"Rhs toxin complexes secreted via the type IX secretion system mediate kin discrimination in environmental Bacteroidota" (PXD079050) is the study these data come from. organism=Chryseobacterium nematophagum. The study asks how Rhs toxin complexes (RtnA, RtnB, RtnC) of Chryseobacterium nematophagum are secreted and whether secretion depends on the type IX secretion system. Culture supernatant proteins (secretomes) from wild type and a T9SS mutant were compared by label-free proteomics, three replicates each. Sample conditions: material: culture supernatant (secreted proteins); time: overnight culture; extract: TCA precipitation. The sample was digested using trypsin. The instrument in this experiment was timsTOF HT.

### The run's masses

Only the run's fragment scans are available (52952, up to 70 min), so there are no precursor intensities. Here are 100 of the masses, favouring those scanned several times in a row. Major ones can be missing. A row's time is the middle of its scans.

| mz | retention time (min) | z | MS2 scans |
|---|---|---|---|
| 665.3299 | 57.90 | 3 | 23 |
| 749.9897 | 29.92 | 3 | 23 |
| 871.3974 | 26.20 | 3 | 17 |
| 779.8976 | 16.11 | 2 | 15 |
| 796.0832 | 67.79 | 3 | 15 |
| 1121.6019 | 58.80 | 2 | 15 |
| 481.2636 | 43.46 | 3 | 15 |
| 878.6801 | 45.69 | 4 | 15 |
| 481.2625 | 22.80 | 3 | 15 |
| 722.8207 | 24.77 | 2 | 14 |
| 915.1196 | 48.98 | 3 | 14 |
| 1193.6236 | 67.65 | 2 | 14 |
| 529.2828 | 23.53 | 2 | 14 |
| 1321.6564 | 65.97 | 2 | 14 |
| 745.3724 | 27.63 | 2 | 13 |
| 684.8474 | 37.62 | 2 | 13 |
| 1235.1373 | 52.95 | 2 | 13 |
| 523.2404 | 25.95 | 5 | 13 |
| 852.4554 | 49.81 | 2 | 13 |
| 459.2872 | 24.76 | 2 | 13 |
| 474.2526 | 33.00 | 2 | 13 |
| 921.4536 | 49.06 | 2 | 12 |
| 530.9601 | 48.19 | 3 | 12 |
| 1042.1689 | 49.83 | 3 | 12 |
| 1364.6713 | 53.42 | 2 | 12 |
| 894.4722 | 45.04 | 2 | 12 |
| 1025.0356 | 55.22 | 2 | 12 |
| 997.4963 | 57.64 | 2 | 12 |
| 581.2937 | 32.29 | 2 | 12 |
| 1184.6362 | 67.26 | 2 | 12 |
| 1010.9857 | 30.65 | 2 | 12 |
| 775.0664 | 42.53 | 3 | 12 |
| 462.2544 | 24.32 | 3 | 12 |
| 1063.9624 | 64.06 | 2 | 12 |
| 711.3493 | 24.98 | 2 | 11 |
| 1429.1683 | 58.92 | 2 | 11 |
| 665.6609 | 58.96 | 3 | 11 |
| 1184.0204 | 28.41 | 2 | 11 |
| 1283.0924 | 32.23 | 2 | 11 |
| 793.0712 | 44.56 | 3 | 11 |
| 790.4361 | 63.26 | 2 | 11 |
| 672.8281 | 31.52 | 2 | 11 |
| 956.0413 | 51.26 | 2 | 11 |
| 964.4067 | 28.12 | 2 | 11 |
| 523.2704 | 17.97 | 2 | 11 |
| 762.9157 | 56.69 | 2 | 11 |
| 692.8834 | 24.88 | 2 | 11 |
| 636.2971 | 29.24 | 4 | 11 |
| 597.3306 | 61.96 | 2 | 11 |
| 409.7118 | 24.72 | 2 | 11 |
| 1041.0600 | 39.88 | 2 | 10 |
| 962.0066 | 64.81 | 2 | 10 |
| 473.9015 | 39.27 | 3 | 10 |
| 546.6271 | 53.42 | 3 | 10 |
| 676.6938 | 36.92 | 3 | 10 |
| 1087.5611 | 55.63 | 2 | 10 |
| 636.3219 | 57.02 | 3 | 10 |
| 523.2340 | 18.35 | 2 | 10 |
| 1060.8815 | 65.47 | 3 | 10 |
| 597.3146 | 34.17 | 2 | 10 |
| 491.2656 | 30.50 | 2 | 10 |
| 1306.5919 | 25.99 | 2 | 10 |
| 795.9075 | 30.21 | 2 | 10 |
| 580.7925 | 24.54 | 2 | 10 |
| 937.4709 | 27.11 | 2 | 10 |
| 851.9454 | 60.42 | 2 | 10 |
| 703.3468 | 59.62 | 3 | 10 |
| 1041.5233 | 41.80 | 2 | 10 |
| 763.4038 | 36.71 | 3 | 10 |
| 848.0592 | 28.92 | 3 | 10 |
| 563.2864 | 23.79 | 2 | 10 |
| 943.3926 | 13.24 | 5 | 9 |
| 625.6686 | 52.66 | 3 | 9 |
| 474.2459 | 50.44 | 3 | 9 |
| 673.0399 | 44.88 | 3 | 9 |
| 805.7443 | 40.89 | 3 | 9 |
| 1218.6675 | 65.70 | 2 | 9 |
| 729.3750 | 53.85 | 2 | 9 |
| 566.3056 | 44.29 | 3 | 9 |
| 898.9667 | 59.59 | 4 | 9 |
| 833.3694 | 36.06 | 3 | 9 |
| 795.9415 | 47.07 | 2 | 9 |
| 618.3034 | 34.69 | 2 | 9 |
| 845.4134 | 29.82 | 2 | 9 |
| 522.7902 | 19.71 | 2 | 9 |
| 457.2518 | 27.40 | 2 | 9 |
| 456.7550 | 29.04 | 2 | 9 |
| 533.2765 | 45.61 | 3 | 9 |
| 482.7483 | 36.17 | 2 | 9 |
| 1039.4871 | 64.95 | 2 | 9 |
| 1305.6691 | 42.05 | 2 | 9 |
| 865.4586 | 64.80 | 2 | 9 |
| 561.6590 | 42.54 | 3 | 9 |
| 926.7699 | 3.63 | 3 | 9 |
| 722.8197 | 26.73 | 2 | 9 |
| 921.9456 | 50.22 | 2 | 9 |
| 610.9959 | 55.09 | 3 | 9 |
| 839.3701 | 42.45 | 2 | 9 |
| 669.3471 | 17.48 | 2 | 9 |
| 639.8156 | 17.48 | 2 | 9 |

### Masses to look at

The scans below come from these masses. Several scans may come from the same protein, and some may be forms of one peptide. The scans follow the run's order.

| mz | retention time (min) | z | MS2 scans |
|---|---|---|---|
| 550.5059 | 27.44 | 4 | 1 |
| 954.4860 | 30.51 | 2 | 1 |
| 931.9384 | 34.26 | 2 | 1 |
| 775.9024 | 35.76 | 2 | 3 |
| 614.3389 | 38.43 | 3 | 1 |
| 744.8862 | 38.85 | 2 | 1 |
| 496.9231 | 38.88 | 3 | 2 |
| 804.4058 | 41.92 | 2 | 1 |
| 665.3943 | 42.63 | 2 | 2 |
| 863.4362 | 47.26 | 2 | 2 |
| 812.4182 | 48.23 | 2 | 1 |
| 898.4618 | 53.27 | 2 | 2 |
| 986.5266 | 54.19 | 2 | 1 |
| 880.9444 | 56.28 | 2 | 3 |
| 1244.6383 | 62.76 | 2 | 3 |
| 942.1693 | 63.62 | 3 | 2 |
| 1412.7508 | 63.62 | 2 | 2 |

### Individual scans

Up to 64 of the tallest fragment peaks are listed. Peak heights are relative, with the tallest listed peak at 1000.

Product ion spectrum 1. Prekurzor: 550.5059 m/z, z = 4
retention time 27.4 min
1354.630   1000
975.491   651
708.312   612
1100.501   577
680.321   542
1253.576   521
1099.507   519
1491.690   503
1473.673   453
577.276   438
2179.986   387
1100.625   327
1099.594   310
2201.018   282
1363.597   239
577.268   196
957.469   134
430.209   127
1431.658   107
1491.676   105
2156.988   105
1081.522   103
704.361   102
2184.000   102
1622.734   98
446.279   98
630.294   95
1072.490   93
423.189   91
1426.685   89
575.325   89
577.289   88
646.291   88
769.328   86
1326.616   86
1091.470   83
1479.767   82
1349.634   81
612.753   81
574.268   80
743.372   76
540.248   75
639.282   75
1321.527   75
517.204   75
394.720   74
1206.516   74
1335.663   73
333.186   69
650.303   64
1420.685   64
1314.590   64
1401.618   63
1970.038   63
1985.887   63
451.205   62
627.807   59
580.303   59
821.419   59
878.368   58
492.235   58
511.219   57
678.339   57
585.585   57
Shortlist: {"RGESFMHTYDDREELASR": "very high"}
From: L-aspartate oxidase (nadB, A0A3M7TCR6)
Assigned peaks: 1354.630 = y11, 975.491 = y8, 708.312 = b6, 680.321 = a6, 1253.576 = y10, 1473.673 = y12-H2O, 577.276 = b5, 957.469 = y8-H2O, 430.209 = b4, 1491.676 = y12, 704.361 = y6, 1622.734 = y13, 446.279 = y4, 1072.490 = y9-H2O, 423.189 = b7++, 575.325 = y5, 1091.470 = b9-H2O, 612.753 = b10++, 1321.527 = b11-H2O, 517.204 = int(HTYD), 1206.516 = b10-H2O, 333.186 = y3, 1985.887 = y16

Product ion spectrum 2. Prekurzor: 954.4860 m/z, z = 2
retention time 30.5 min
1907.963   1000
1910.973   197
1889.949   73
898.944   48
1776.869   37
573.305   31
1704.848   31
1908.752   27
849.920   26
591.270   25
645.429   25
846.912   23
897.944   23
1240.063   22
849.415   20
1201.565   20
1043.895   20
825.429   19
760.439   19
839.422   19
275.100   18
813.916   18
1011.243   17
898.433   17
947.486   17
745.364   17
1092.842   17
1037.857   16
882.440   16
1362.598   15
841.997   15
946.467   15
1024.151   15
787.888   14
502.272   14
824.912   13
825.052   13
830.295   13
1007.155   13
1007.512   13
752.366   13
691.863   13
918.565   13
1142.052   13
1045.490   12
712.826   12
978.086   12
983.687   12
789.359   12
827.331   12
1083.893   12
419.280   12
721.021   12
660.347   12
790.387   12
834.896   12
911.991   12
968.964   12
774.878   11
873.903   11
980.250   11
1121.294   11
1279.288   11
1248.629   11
Shortlist: {"IPYQASEEETDVKTLGK": "high"}
From: Diaminopimelate decarboxylase (lysA, A0A3M7TKQ9)
Assigned peaks: 1907.963 = p, 1776.869 = y16-H2O, 573.305 = b5, 1704.848 = b15, 849.920 = y15++ M+1, 645.429 = y6, 897.944 = y16++, 849.415 = y15++, 1362.598 = b12, 502.272 = b4, 660.347 = b6, 1248.629 = y11

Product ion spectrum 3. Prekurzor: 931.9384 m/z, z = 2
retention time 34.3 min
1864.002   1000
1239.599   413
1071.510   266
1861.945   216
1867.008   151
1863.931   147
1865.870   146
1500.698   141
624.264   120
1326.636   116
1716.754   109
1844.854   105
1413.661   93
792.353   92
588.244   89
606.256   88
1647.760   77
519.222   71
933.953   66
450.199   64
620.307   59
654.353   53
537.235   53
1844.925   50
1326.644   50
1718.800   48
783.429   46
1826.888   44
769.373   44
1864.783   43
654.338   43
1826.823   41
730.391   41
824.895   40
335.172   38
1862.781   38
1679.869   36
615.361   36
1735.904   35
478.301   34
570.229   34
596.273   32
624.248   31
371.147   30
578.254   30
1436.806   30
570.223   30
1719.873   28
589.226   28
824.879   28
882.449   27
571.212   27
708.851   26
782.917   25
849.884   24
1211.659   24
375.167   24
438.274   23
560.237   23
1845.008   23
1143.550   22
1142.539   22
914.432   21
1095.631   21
Shortlist: {"GSAFSSSPAPDEDHFAIK": "very high"}
From: T9SS C-terminal target domain-containing protein (D1632_17435, A0A3M7L7U5)
Assigned peaks: 1239.599 = y11, 1071.510 = y9, 1500.698 = y14, 624.264 = b7, 1326.636 = y12, 1716.754 = b17, 1413.661 = y13, 792.353 = b9, 606.256 = b7-H2O, 1647.760 = y15, 519.222 = b6-H2O, 450.199 = b5, 620.307 = y11++, 537.235 = b6, 1718.800 = y16, 730.391 = y6, 615.361 = y5, 478.301 = y4, 596.273 = a7, 849.884 = b17-H2O++, 1143.550 = y10 M+1, 1142.539 = y10

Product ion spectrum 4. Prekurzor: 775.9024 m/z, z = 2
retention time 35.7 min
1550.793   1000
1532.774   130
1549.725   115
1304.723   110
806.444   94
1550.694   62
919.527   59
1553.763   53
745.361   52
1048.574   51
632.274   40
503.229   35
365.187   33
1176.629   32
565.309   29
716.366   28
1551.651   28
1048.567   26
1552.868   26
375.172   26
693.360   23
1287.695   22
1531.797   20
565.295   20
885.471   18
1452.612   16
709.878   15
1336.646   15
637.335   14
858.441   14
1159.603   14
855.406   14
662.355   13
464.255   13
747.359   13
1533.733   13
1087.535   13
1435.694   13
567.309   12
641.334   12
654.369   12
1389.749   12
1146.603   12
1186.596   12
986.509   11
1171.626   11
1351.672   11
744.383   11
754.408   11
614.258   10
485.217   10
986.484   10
Shortlist: {"MDKQEILQTVSMK": "very high"}
From: 3-oxoacyl-ACP synthase (D1632_07370, A0A3M7LFB3)
Assigned peaks: 1550.793 = p, 1304.723 = y11, 806.444 = y7, 919.527 = y8, 745.361 = b6, 1048.574 = y9, 632.274 = b5, 503.229 = b4, 365.187 = y3, 1176.629 = y10, 375.172 = b3, 693.360 = y6, 1287.695 = y11-NH3, 565.295 = y5, 637.335 = b11++, 858.441 = b7, 1159.603 = y10-NH3, 464.255 = y4, 1087.535 = b9, 1186.596 = b10, 986.509 = b8, 614.258 = b5-H2O, 485.217 = b4-H2O

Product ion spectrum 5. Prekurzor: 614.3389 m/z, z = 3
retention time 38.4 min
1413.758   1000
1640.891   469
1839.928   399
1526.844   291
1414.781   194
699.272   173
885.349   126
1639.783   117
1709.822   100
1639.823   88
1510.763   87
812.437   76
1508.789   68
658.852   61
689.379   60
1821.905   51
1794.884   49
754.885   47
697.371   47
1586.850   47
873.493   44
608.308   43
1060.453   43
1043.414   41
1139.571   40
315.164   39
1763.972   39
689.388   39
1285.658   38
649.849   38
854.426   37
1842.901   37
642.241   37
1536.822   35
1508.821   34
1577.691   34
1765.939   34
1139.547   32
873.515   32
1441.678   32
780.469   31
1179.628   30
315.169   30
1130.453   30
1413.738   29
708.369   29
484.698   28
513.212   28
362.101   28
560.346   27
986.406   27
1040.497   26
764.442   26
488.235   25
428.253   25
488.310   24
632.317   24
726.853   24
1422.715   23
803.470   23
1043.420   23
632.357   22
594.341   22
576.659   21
Shortlist: unassigned

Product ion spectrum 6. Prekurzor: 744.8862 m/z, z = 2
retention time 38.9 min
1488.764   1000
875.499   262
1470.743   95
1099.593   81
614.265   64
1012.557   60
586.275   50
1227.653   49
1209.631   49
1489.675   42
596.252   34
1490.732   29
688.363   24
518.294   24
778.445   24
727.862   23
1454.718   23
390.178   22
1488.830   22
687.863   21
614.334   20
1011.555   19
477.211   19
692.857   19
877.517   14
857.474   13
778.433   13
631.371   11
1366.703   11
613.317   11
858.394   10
Shortlist: {"NFQSHPFLTLER": "very high"}
From: Outer membrane translocation and assembly module TamA (D1632_18065, A0A3M7L9I4)
Assigned peaks: 1488.764 = p, 875.499 = y7, 1099.593 = y9, 614.265 = b5, 1012.557 = y8, 586.275 = a5, 1227.653 = y10, 1209.631 = y10-H2O, 596.252 = b5-H2O, 688.363 = y11++ M+1, 518.294 = y4, 778.445 = y6, 390.178 = b3, 687.863 = y11++, 614.334 = y10++, 477.211 = b4, 631.371 = y5, 858.394 = b7

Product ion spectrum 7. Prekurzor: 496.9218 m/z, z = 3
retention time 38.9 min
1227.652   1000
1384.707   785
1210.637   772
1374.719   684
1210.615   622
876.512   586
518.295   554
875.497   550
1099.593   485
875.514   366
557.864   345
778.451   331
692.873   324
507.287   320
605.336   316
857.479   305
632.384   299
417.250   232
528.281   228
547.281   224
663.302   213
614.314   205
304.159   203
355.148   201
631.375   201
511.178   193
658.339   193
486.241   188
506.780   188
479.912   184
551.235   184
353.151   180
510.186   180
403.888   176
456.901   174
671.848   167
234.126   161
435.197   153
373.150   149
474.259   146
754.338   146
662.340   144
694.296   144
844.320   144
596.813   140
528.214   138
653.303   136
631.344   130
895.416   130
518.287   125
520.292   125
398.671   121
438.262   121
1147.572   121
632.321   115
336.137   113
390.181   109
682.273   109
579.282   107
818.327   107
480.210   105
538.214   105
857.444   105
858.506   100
The same neutral mass as scan 6, in a different charge state and at about the same time. The peaks in common include that scan's b3, y4, y5, y6, y7, y9 and y10.
Shortlist: {"NFQSHPFLTLER": "high"}
From: Outer membrane translocation and assembly module TamA (D1632_18065, A0A3M7L9I4)
Assigned peaks: 1227.652 = y10, 1374.719 = y11, 1210.615 = y10-NH3, 518.295 = y4, 875.497 = y7, 1099.593 = y9, 778.451 = y6, 857.479 = y7-H2O, 417.250 = y3, 304.159 = y2, 631.375 = y5, 486.241 = b8++, 506.780 = y8++, 234.126 = a2, 373.150 = b3-NH3, 694.296 = b6-NH3, 390.181 = b3

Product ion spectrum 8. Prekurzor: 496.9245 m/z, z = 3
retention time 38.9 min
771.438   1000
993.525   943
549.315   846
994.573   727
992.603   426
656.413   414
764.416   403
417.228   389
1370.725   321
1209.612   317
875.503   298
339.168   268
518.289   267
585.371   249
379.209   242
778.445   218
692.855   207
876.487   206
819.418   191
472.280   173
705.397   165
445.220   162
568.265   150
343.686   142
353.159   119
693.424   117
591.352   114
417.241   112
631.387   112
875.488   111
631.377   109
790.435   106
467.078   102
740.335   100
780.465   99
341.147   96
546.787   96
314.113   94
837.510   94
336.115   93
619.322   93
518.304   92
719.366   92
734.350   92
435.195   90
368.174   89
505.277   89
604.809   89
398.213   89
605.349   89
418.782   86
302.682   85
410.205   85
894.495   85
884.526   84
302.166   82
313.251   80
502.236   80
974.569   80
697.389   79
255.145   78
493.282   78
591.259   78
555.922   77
The same neutral mass as scan 6, in a different charge state and at about the same time. The peaks in common include that scan's y4, y5, y6 and y7.
Shortlist: {"NFQSHPFLTLER": "high"}
From: Outer membrane translocation and assembly module TamA (D1632_18065, A0A3M7L9I4)
Assigned peaks: 875.503 = y7, 518.289 = y4, 778.445 = y6, 417.241 = y3, 631.377 = y5

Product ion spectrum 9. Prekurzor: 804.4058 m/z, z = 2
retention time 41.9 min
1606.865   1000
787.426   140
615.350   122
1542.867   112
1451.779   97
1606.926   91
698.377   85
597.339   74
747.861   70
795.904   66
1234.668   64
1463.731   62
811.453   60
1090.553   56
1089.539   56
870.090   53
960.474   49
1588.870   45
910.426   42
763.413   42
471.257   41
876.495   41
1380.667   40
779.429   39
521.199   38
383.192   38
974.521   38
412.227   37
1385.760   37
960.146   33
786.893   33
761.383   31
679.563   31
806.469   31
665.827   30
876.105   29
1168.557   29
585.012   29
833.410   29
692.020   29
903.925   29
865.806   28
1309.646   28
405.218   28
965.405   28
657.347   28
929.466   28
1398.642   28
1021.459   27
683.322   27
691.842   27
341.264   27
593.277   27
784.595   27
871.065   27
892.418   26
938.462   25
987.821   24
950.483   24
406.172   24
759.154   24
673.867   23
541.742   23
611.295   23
Shortlist: {"INAGYDYLSTVYTK": "high"}
From: Outer membrane translocation and assembly module TamA (D1632_18065, A0A3M7L9I4)
Assigned peaks: 698.377 = y6, 747.861 = y13++, 811.453 = y7, 1089.539 = y9, 910.426 = b8, 1380.667 = y12, 974.521 = y8, 1309.646 = y11, 892.418 = b8-H2O

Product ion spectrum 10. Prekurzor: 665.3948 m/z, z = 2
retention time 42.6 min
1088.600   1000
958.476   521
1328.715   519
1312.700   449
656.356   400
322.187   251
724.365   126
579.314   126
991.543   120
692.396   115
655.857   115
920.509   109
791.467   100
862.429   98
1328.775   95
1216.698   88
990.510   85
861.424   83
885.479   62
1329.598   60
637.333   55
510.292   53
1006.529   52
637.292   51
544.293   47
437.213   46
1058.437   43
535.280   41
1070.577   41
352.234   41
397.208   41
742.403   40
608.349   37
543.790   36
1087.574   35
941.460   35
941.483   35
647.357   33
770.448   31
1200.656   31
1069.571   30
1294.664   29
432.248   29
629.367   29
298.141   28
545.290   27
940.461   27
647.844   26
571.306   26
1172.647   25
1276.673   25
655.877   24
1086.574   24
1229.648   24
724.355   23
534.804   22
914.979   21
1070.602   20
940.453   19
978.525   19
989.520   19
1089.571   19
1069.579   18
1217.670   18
Shortlist: {"LKPAEVLFLDGK": "very high"}
From: Diaminopimelate decarboxylase (lysA, A0A3M7TKQ9)
Assigned peaks: 1088.600 = y10, 579.314 = y5, 991.543 = y9, 692.396 = y6, 920.509 = y8, 791.467 = y7, 1216.698 = y11, 510.292 = int(PAEVL), 397.208 = int(PAEV), 432.248 = y4, 298.141 = int(PAE)

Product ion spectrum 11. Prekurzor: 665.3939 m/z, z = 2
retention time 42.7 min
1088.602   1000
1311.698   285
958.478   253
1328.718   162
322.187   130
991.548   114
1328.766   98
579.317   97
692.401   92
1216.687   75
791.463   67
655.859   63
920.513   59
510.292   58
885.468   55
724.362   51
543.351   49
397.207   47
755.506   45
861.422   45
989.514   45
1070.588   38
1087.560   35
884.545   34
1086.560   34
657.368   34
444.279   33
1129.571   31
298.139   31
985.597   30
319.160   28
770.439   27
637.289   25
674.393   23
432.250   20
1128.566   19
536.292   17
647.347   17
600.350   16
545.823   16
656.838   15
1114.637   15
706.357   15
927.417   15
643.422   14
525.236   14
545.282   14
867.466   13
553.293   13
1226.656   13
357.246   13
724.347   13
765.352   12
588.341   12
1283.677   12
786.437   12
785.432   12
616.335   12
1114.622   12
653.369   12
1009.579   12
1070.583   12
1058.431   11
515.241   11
Same precursor as scan 10 and at about the same time. Shared peaks include that scan's y4, y5, y6, y7, y8, y9, y10 and y11.
Shortlist: {"LKPAEVLFLDGK": "very high"}
From: Diaminopimelate decarboxylase (lysA, A0A3M7TKQ9)
Assigned peaks: 1088.602 = y10, 991.548 = y9, 579.317 = y5, 692.401 = y6, 1216.687 = y11, 791.463 = y7, 920.513 = y8, 510.292 = int(PAEVL), 397.207 = int(PAEV), 1070.588 = y10-H2O, 298.139 = int(PAE), 319.160 = y3, 674.393 = y6-H2O, 432.250 = y4, 536.292 = y10-NH3++

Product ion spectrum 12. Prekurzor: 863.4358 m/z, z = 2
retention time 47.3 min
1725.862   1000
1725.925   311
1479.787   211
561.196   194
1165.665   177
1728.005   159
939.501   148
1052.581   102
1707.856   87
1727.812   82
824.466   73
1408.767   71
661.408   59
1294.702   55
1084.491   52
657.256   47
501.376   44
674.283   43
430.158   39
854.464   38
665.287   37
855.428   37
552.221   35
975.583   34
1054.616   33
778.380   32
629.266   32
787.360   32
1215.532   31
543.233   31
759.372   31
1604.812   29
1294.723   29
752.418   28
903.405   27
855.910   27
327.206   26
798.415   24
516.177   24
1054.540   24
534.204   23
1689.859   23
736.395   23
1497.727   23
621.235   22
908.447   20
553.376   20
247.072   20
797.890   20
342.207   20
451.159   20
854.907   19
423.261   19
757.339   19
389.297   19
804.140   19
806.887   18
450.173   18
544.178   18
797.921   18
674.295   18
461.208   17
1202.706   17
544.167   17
Shortlist: {"MDANEILDYC(+57.02)LLKK": "very high"}
From: MmcQ/YjbR family DNA-binding protein (D1632_11620, A0A3M7L9Q9)
Assigned peaks: 1725.862 = p, 1479.787 = y12, 561.196 = b5, 1165.665 = y9, 939.501 = y7, 1052.581 = y8, 824.466 = y6, 1408.767 = y11, 661.408 = y5, 1294.702 = y10, 657.256 = b6-NH3, 501.376 = y4, 674.283 = b6, 430.158 = int(DANE), 787.360 = b7, 759.372 = a7, 247.072 = b2, 854.907 = p-NH3++, 797.921 = y13++, 544.167 = b5-NH3

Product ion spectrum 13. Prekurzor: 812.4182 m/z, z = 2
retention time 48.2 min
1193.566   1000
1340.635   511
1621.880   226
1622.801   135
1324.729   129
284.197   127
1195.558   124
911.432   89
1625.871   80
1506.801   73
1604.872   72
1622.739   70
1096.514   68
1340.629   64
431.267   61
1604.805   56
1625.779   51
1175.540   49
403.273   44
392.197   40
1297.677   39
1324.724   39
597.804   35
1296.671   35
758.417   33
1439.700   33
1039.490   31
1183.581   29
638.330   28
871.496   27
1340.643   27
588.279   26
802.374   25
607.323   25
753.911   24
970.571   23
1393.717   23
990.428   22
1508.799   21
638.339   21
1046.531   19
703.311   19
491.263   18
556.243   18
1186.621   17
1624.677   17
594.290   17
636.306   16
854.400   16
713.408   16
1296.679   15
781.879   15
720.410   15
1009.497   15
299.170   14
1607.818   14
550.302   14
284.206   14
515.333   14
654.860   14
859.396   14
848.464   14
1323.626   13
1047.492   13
Shortlist: unidentified

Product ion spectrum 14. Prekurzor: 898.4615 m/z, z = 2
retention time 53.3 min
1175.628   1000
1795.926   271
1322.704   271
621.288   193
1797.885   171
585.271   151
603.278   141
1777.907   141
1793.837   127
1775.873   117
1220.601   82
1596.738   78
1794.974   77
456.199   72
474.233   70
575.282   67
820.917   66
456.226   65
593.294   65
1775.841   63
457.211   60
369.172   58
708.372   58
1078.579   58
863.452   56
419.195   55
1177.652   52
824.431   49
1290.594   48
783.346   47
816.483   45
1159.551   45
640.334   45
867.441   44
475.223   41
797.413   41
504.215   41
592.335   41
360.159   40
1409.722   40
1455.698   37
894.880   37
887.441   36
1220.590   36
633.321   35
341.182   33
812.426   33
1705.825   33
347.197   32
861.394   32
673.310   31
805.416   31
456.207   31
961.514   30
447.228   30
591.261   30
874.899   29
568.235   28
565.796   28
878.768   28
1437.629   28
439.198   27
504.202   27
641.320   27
Shortlist: {"GVTESFPFDNETLVLK": "high"}
From: MmcQ/YjbR family DNA-binding protein (D1632_11620, A0A3M7L9Q9)
Assigned peaks: 1175.628 = y10, 1322.704 = y11, 621.288 = b6, 603.278 = b6-H2O, 593.294 = a6, 369.172 = b4-H2O, 1078.579 = y9, 816.483 = y7, 360.159 = int(PFD), 1409.722 = y12, 456.207 = b5-H2O, 1437.629 = b13

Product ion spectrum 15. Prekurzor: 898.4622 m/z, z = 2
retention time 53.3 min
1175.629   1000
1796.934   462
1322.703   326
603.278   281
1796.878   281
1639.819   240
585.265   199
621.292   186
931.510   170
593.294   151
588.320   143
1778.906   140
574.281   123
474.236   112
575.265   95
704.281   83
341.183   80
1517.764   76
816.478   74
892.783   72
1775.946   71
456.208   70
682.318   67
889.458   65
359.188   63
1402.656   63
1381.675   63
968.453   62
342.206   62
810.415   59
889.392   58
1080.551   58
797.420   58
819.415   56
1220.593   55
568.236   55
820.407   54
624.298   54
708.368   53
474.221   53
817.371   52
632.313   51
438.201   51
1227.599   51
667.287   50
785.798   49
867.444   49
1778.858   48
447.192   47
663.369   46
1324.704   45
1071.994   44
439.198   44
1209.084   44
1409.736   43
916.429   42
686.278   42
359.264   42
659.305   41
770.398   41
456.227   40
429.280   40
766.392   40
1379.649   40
Same precursor as scan 14 and at about the same time. The peaks in common include that scan's b6, y7, y10, y11 and y12.
Shortlist: {"GVTESFPFDNETLVLK": "high"}
From: MmcQ/YjbR family DNA-binding protein (D1632_11620, A0A3M7L9Q9)
Assigned peaks: 1175.629 = y10, 1322.703 = y11, 603.278 = b6-H2O, 1639.819 = y14, 621.292 = b6, 931.510 = y8, 593.294 = a6, 588.320 = y10++, 816.478 = y7, 456.208 = b5-H2O, 889.458 = p-H2O++, 820.407 = y14++, 474.221 = b5, 1409.736 = y12, 359.264 = y3

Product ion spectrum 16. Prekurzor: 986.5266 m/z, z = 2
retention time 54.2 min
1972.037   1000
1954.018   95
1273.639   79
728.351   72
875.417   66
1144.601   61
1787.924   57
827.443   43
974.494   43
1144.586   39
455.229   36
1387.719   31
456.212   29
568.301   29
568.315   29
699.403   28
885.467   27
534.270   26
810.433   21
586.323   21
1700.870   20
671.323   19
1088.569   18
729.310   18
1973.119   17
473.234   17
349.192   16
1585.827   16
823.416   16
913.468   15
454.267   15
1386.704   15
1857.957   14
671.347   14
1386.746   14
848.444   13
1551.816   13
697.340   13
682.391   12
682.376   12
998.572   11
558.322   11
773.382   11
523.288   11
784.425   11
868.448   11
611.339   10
Shortlist: {"LASNSLLEGLVFGHNAAMK": "very high"}
From: L-aspartate oxidase (nadB, A0A3M7TCR6)
Assigned peaks: 1972.037 = p, 1273.639 = y12, 728.351 = y7, 875.417 = y8, 1787.924 = y17, 974.494 = y9, 1144.586 = y11, 455.229 = b5-H2O, 456.212 = b5-NH3, 568.315 = b6-H2O, 699.403 = b7, 885.467 = b9, 534.270 = y5, 810.433 = b8-H2O, 586.323 = b6, 1700.870 = y16, 671.323 = y6, 473.234 = b5, 349.192 = y3, 913.468 = b18++, 1386.704 = y13, 682.376 = b7-NH3, 558.322 = a6, 868.448 = b9-NH3

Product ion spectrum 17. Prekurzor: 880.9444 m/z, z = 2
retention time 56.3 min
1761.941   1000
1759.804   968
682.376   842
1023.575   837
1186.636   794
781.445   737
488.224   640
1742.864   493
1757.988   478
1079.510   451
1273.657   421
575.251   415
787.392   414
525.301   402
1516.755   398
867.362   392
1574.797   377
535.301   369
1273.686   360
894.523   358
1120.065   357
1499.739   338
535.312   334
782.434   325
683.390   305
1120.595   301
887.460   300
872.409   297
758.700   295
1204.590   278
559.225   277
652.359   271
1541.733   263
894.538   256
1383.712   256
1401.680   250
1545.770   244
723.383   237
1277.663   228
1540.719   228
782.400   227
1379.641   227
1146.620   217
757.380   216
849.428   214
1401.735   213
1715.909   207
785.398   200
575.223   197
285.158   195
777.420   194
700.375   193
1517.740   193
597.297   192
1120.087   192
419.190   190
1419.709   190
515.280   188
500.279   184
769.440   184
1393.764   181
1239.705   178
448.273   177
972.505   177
Shortlist: {"MIDQSYELVFSSLTK": "very high"}
From: MmcQ/YjbR family DNA-binding protein (D1632_11620, A0A3M7L9Q9)
Assigned peaks: 682.376 = y6, 1023.575 = y9, 1186.636 = y10, 781.445 = y7, 488.224 = b4, 1079.510 = b9, 1273.657 = y11, 575.251 = b5, 1516.755 = y13, 867.362 = b7, 894.523 = y8, 1499.739 = y13-NH3, 535.312 = y5, 1383.712 = y12-H2O, 1401.735 = y12, 448.273 = y4

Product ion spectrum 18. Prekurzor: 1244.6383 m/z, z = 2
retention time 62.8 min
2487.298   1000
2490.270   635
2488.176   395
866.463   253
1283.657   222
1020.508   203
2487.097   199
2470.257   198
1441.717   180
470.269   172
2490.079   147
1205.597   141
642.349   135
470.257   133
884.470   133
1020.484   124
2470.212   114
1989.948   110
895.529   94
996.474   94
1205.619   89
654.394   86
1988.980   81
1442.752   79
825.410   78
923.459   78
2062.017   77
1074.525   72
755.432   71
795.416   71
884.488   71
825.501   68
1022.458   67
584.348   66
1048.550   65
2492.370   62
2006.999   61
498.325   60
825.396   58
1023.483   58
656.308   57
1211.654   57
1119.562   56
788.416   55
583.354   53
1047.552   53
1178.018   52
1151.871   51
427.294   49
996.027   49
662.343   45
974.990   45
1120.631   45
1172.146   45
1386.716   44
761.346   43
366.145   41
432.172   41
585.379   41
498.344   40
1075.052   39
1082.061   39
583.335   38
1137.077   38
Shortlist: {"DLLQIATEYGTPVYVYDAESIK": "high"}
From: Diaminopimelate decarboxylase (lysA, A0A3M7TKQ9)
Assigned peaks: 866.463 = b8-H2O, 1283.657 = y11, 1441.717 = y13, 1205.597 = b11, 470.257 = b4, 884.470 = b8, 654.394 = b6, 755.432 = b7, 1048.550 = b9 M+1, 825.396 = y7, 583.354 = b5, 1047.552 = b9, 662.343 = y6

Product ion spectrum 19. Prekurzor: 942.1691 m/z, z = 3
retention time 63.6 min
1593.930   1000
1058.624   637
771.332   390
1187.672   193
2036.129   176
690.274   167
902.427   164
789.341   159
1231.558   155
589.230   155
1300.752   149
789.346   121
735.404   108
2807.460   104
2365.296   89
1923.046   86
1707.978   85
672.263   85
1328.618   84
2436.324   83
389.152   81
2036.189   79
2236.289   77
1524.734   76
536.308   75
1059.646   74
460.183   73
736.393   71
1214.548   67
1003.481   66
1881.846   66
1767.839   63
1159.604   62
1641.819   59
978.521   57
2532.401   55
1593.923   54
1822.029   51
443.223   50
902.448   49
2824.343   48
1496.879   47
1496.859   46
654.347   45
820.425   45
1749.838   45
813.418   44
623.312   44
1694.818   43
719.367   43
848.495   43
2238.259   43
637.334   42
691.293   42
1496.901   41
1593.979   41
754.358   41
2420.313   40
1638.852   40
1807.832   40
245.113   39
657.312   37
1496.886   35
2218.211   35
Shortlist: {"DC(+57.02)LAETVITNNPPVIEPLINYTIPK": "very high"}
From: T9SS C-terminal target domain-containing protein (D1632_17435, A0A3M7L7U5)
Assigned peaks: 1058.624 = y9, 771.332 = b7-H2O, 1187.672 = y10, 2036.129 = y18, 690.274 = b6, 902.427 = b8, 1231.558 = b11, 589.230 = b5, 1300.752 = y11, 789.346 = b7, 735.404 = y6, 2365.296 = y21, 1923.046 = y17, 1707.978 = y15, 672.263 = b6-H2O, 1328.618 = b12, 2436.324 = y22, 389.152 = b3, 2236.289 = y20, 1524.734 = b14, 536.308 = int(PPVIE), 460.183 = b4, 1214.548 = b11-NH3, 1003.481 = b9, 2532.401 = y23-NH3, 1593.923 = y14, 1822.029 = y16, 443.223 = int(ITNN), 1496.879 = y13, 1749.838 = b16-NH3, 848.495 = y7, 2218.211 = y20-H2O

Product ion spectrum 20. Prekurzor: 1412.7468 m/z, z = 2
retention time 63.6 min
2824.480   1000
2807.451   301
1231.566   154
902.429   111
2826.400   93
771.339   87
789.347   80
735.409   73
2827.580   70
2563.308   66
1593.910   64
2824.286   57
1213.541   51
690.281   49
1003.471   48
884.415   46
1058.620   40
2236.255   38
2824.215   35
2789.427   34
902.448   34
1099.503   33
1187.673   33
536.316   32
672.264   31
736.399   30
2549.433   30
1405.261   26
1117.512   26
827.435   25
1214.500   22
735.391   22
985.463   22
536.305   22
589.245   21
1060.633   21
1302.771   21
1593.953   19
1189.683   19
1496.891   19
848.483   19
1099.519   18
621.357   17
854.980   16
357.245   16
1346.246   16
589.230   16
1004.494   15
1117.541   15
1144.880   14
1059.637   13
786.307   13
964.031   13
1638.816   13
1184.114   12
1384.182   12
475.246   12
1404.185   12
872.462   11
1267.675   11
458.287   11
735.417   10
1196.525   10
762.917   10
Same neutral mass as scan 19, at another charge and at about the same time. Recurring here: that scan's b11, y6, y7, y9, y10, y13, y14 and y20.
Shortlist: {"DC(+57.02)LAETVITNNPPVIEPLINYTIPK": "very high"}
From: T9SS C-terminal target domain-containing protein (D1632_17435, A0A3M7L7U5)
Assigned peaks: 2824.480 = p, 1231.566 = b11, 902.429 = b8, 771.339 = b7-H2O, 789.347 = b7, 735.409 = y6, 2563.308 = b23-H2O, 1593.910 = y14, 1213.541 = b11-H2O, 690.281 = b6, 1003.471 = b9, 884.415 = b8-H2O, 1058.620 = y9, 2236.255 = y20, 1099.503 = b10-H2O, 1187.673 = y10, 672.264 = b6-H2O, 2549.433 = y23, 1117.512 = b10, 985.463 = b9-H2O, 536.305 = int(PPVIE), 1496.891 = y13, 848.483 = y7, 621.357 = y5, 357.245 = y3, 1346.246 = y24-H2O++, 589.230 = b5

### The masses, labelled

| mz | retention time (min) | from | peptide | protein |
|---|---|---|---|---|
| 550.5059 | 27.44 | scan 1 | RGESFMHTYDDREELASR | nadB |
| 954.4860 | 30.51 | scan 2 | IPYQASEEETDVKTLGK | lysA |
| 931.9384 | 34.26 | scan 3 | GSAFSSSPAPDEDHFAIK | T9SS C-terminal target domain-containing protein (A0A3M7L7U5) |
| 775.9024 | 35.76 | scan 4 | MDKQEILQTVSMK | 3-oxoacyl-ACP synthase (A0A3M7LFB3) |
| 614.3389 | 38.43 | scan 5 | not assigned | - |
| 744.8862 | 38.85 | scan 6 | NFQSHPFLTLER | Outer membrane translocation and assembly module TamA (A0A3M7L9I4) |
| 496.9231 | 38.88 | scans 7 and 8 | NFQSHPFLTLER | Outer membrane translocation and assembly module TamA (A0A3M7L9I4) |
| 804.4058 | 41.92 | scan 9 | INAGYDYLSTVYTK | Outer membrane translocation and assembly module TamA (A0A3M7L9I4) |
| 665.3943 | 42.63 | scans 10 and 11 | LKPAEVLFLDGK | lysA |
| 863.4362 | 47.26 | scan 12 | MDANEILDYC(+57.02)LLKK | MmcQ/YjbR family DNA-binding protein (A0A3M7L9Q9) |
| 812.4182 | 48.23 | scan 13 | not assigned | - |
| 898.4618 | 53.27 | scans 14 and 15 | GVTESFPFDNETLVLK | MmcQ/YjbR family DNA-binding protein (A0A3M7L9Q9) |
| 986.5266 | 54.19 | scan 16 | LASNSLLEGLVFGHNAAMK | nadB |
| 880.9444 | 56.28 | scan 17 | MIDQSYELVFSSLTK | MmcQ/YjbR family DNA-binding protein (A0A3M7L9Q9) |
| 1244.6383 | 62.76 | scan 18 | DLLQIATEYGTPVYVYDAESIK | lysA |
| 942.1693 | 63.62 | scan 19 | DC(+57.02)LAETVITNNPPVIEPLINYTIPK | T9SS C-terminal target domain-containing protein (A0A3M7L7U5) |
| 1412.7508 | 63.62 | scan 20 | DC(+57.02)LAETVITNNPPVIEPLINYTIPK | T9SS C-terminal target domain-containing protein (A0A3M7L7U5) |

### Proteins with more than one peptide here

- Scans 1 and 16: 2 peptides of L-aspartate oxidase (nadB, A0A3M7TCR6). These scans cover residues 272-289 and 386-404 of its 523 residues.
- Scans 2, 10, 11 and 18: 3 peptides of Diaminopimelate decarboxylase (lysA, A0A3M7TKQ9). These scans cover residues 6-27, 221-237 and 368-379 of its 400 residues.
- Scans 3, 19 and 20: 2 peptides of T9SS C-terminal target domain-containing protein (D1632_17435, A0A3M7L7U5). These scans cover residues 318-335 and 405-429 of its 965 residues.
- Scans 6, 7, 8 and 9: 2 peptides of Outer membrane translocation and assembly module TamA (D1632_18065, A0A3M7L9I4). These scans cover residues 193-204 and 373-386 of its 536 residues.
- Scans 12, 14, 15 and 17: 3 peptides of MmcQ/YjbR family DNA-binding protein (D1632_11620, A0A3M7L9Q9). These scans cover residues 1-30 and 94-108 of its 117 residues.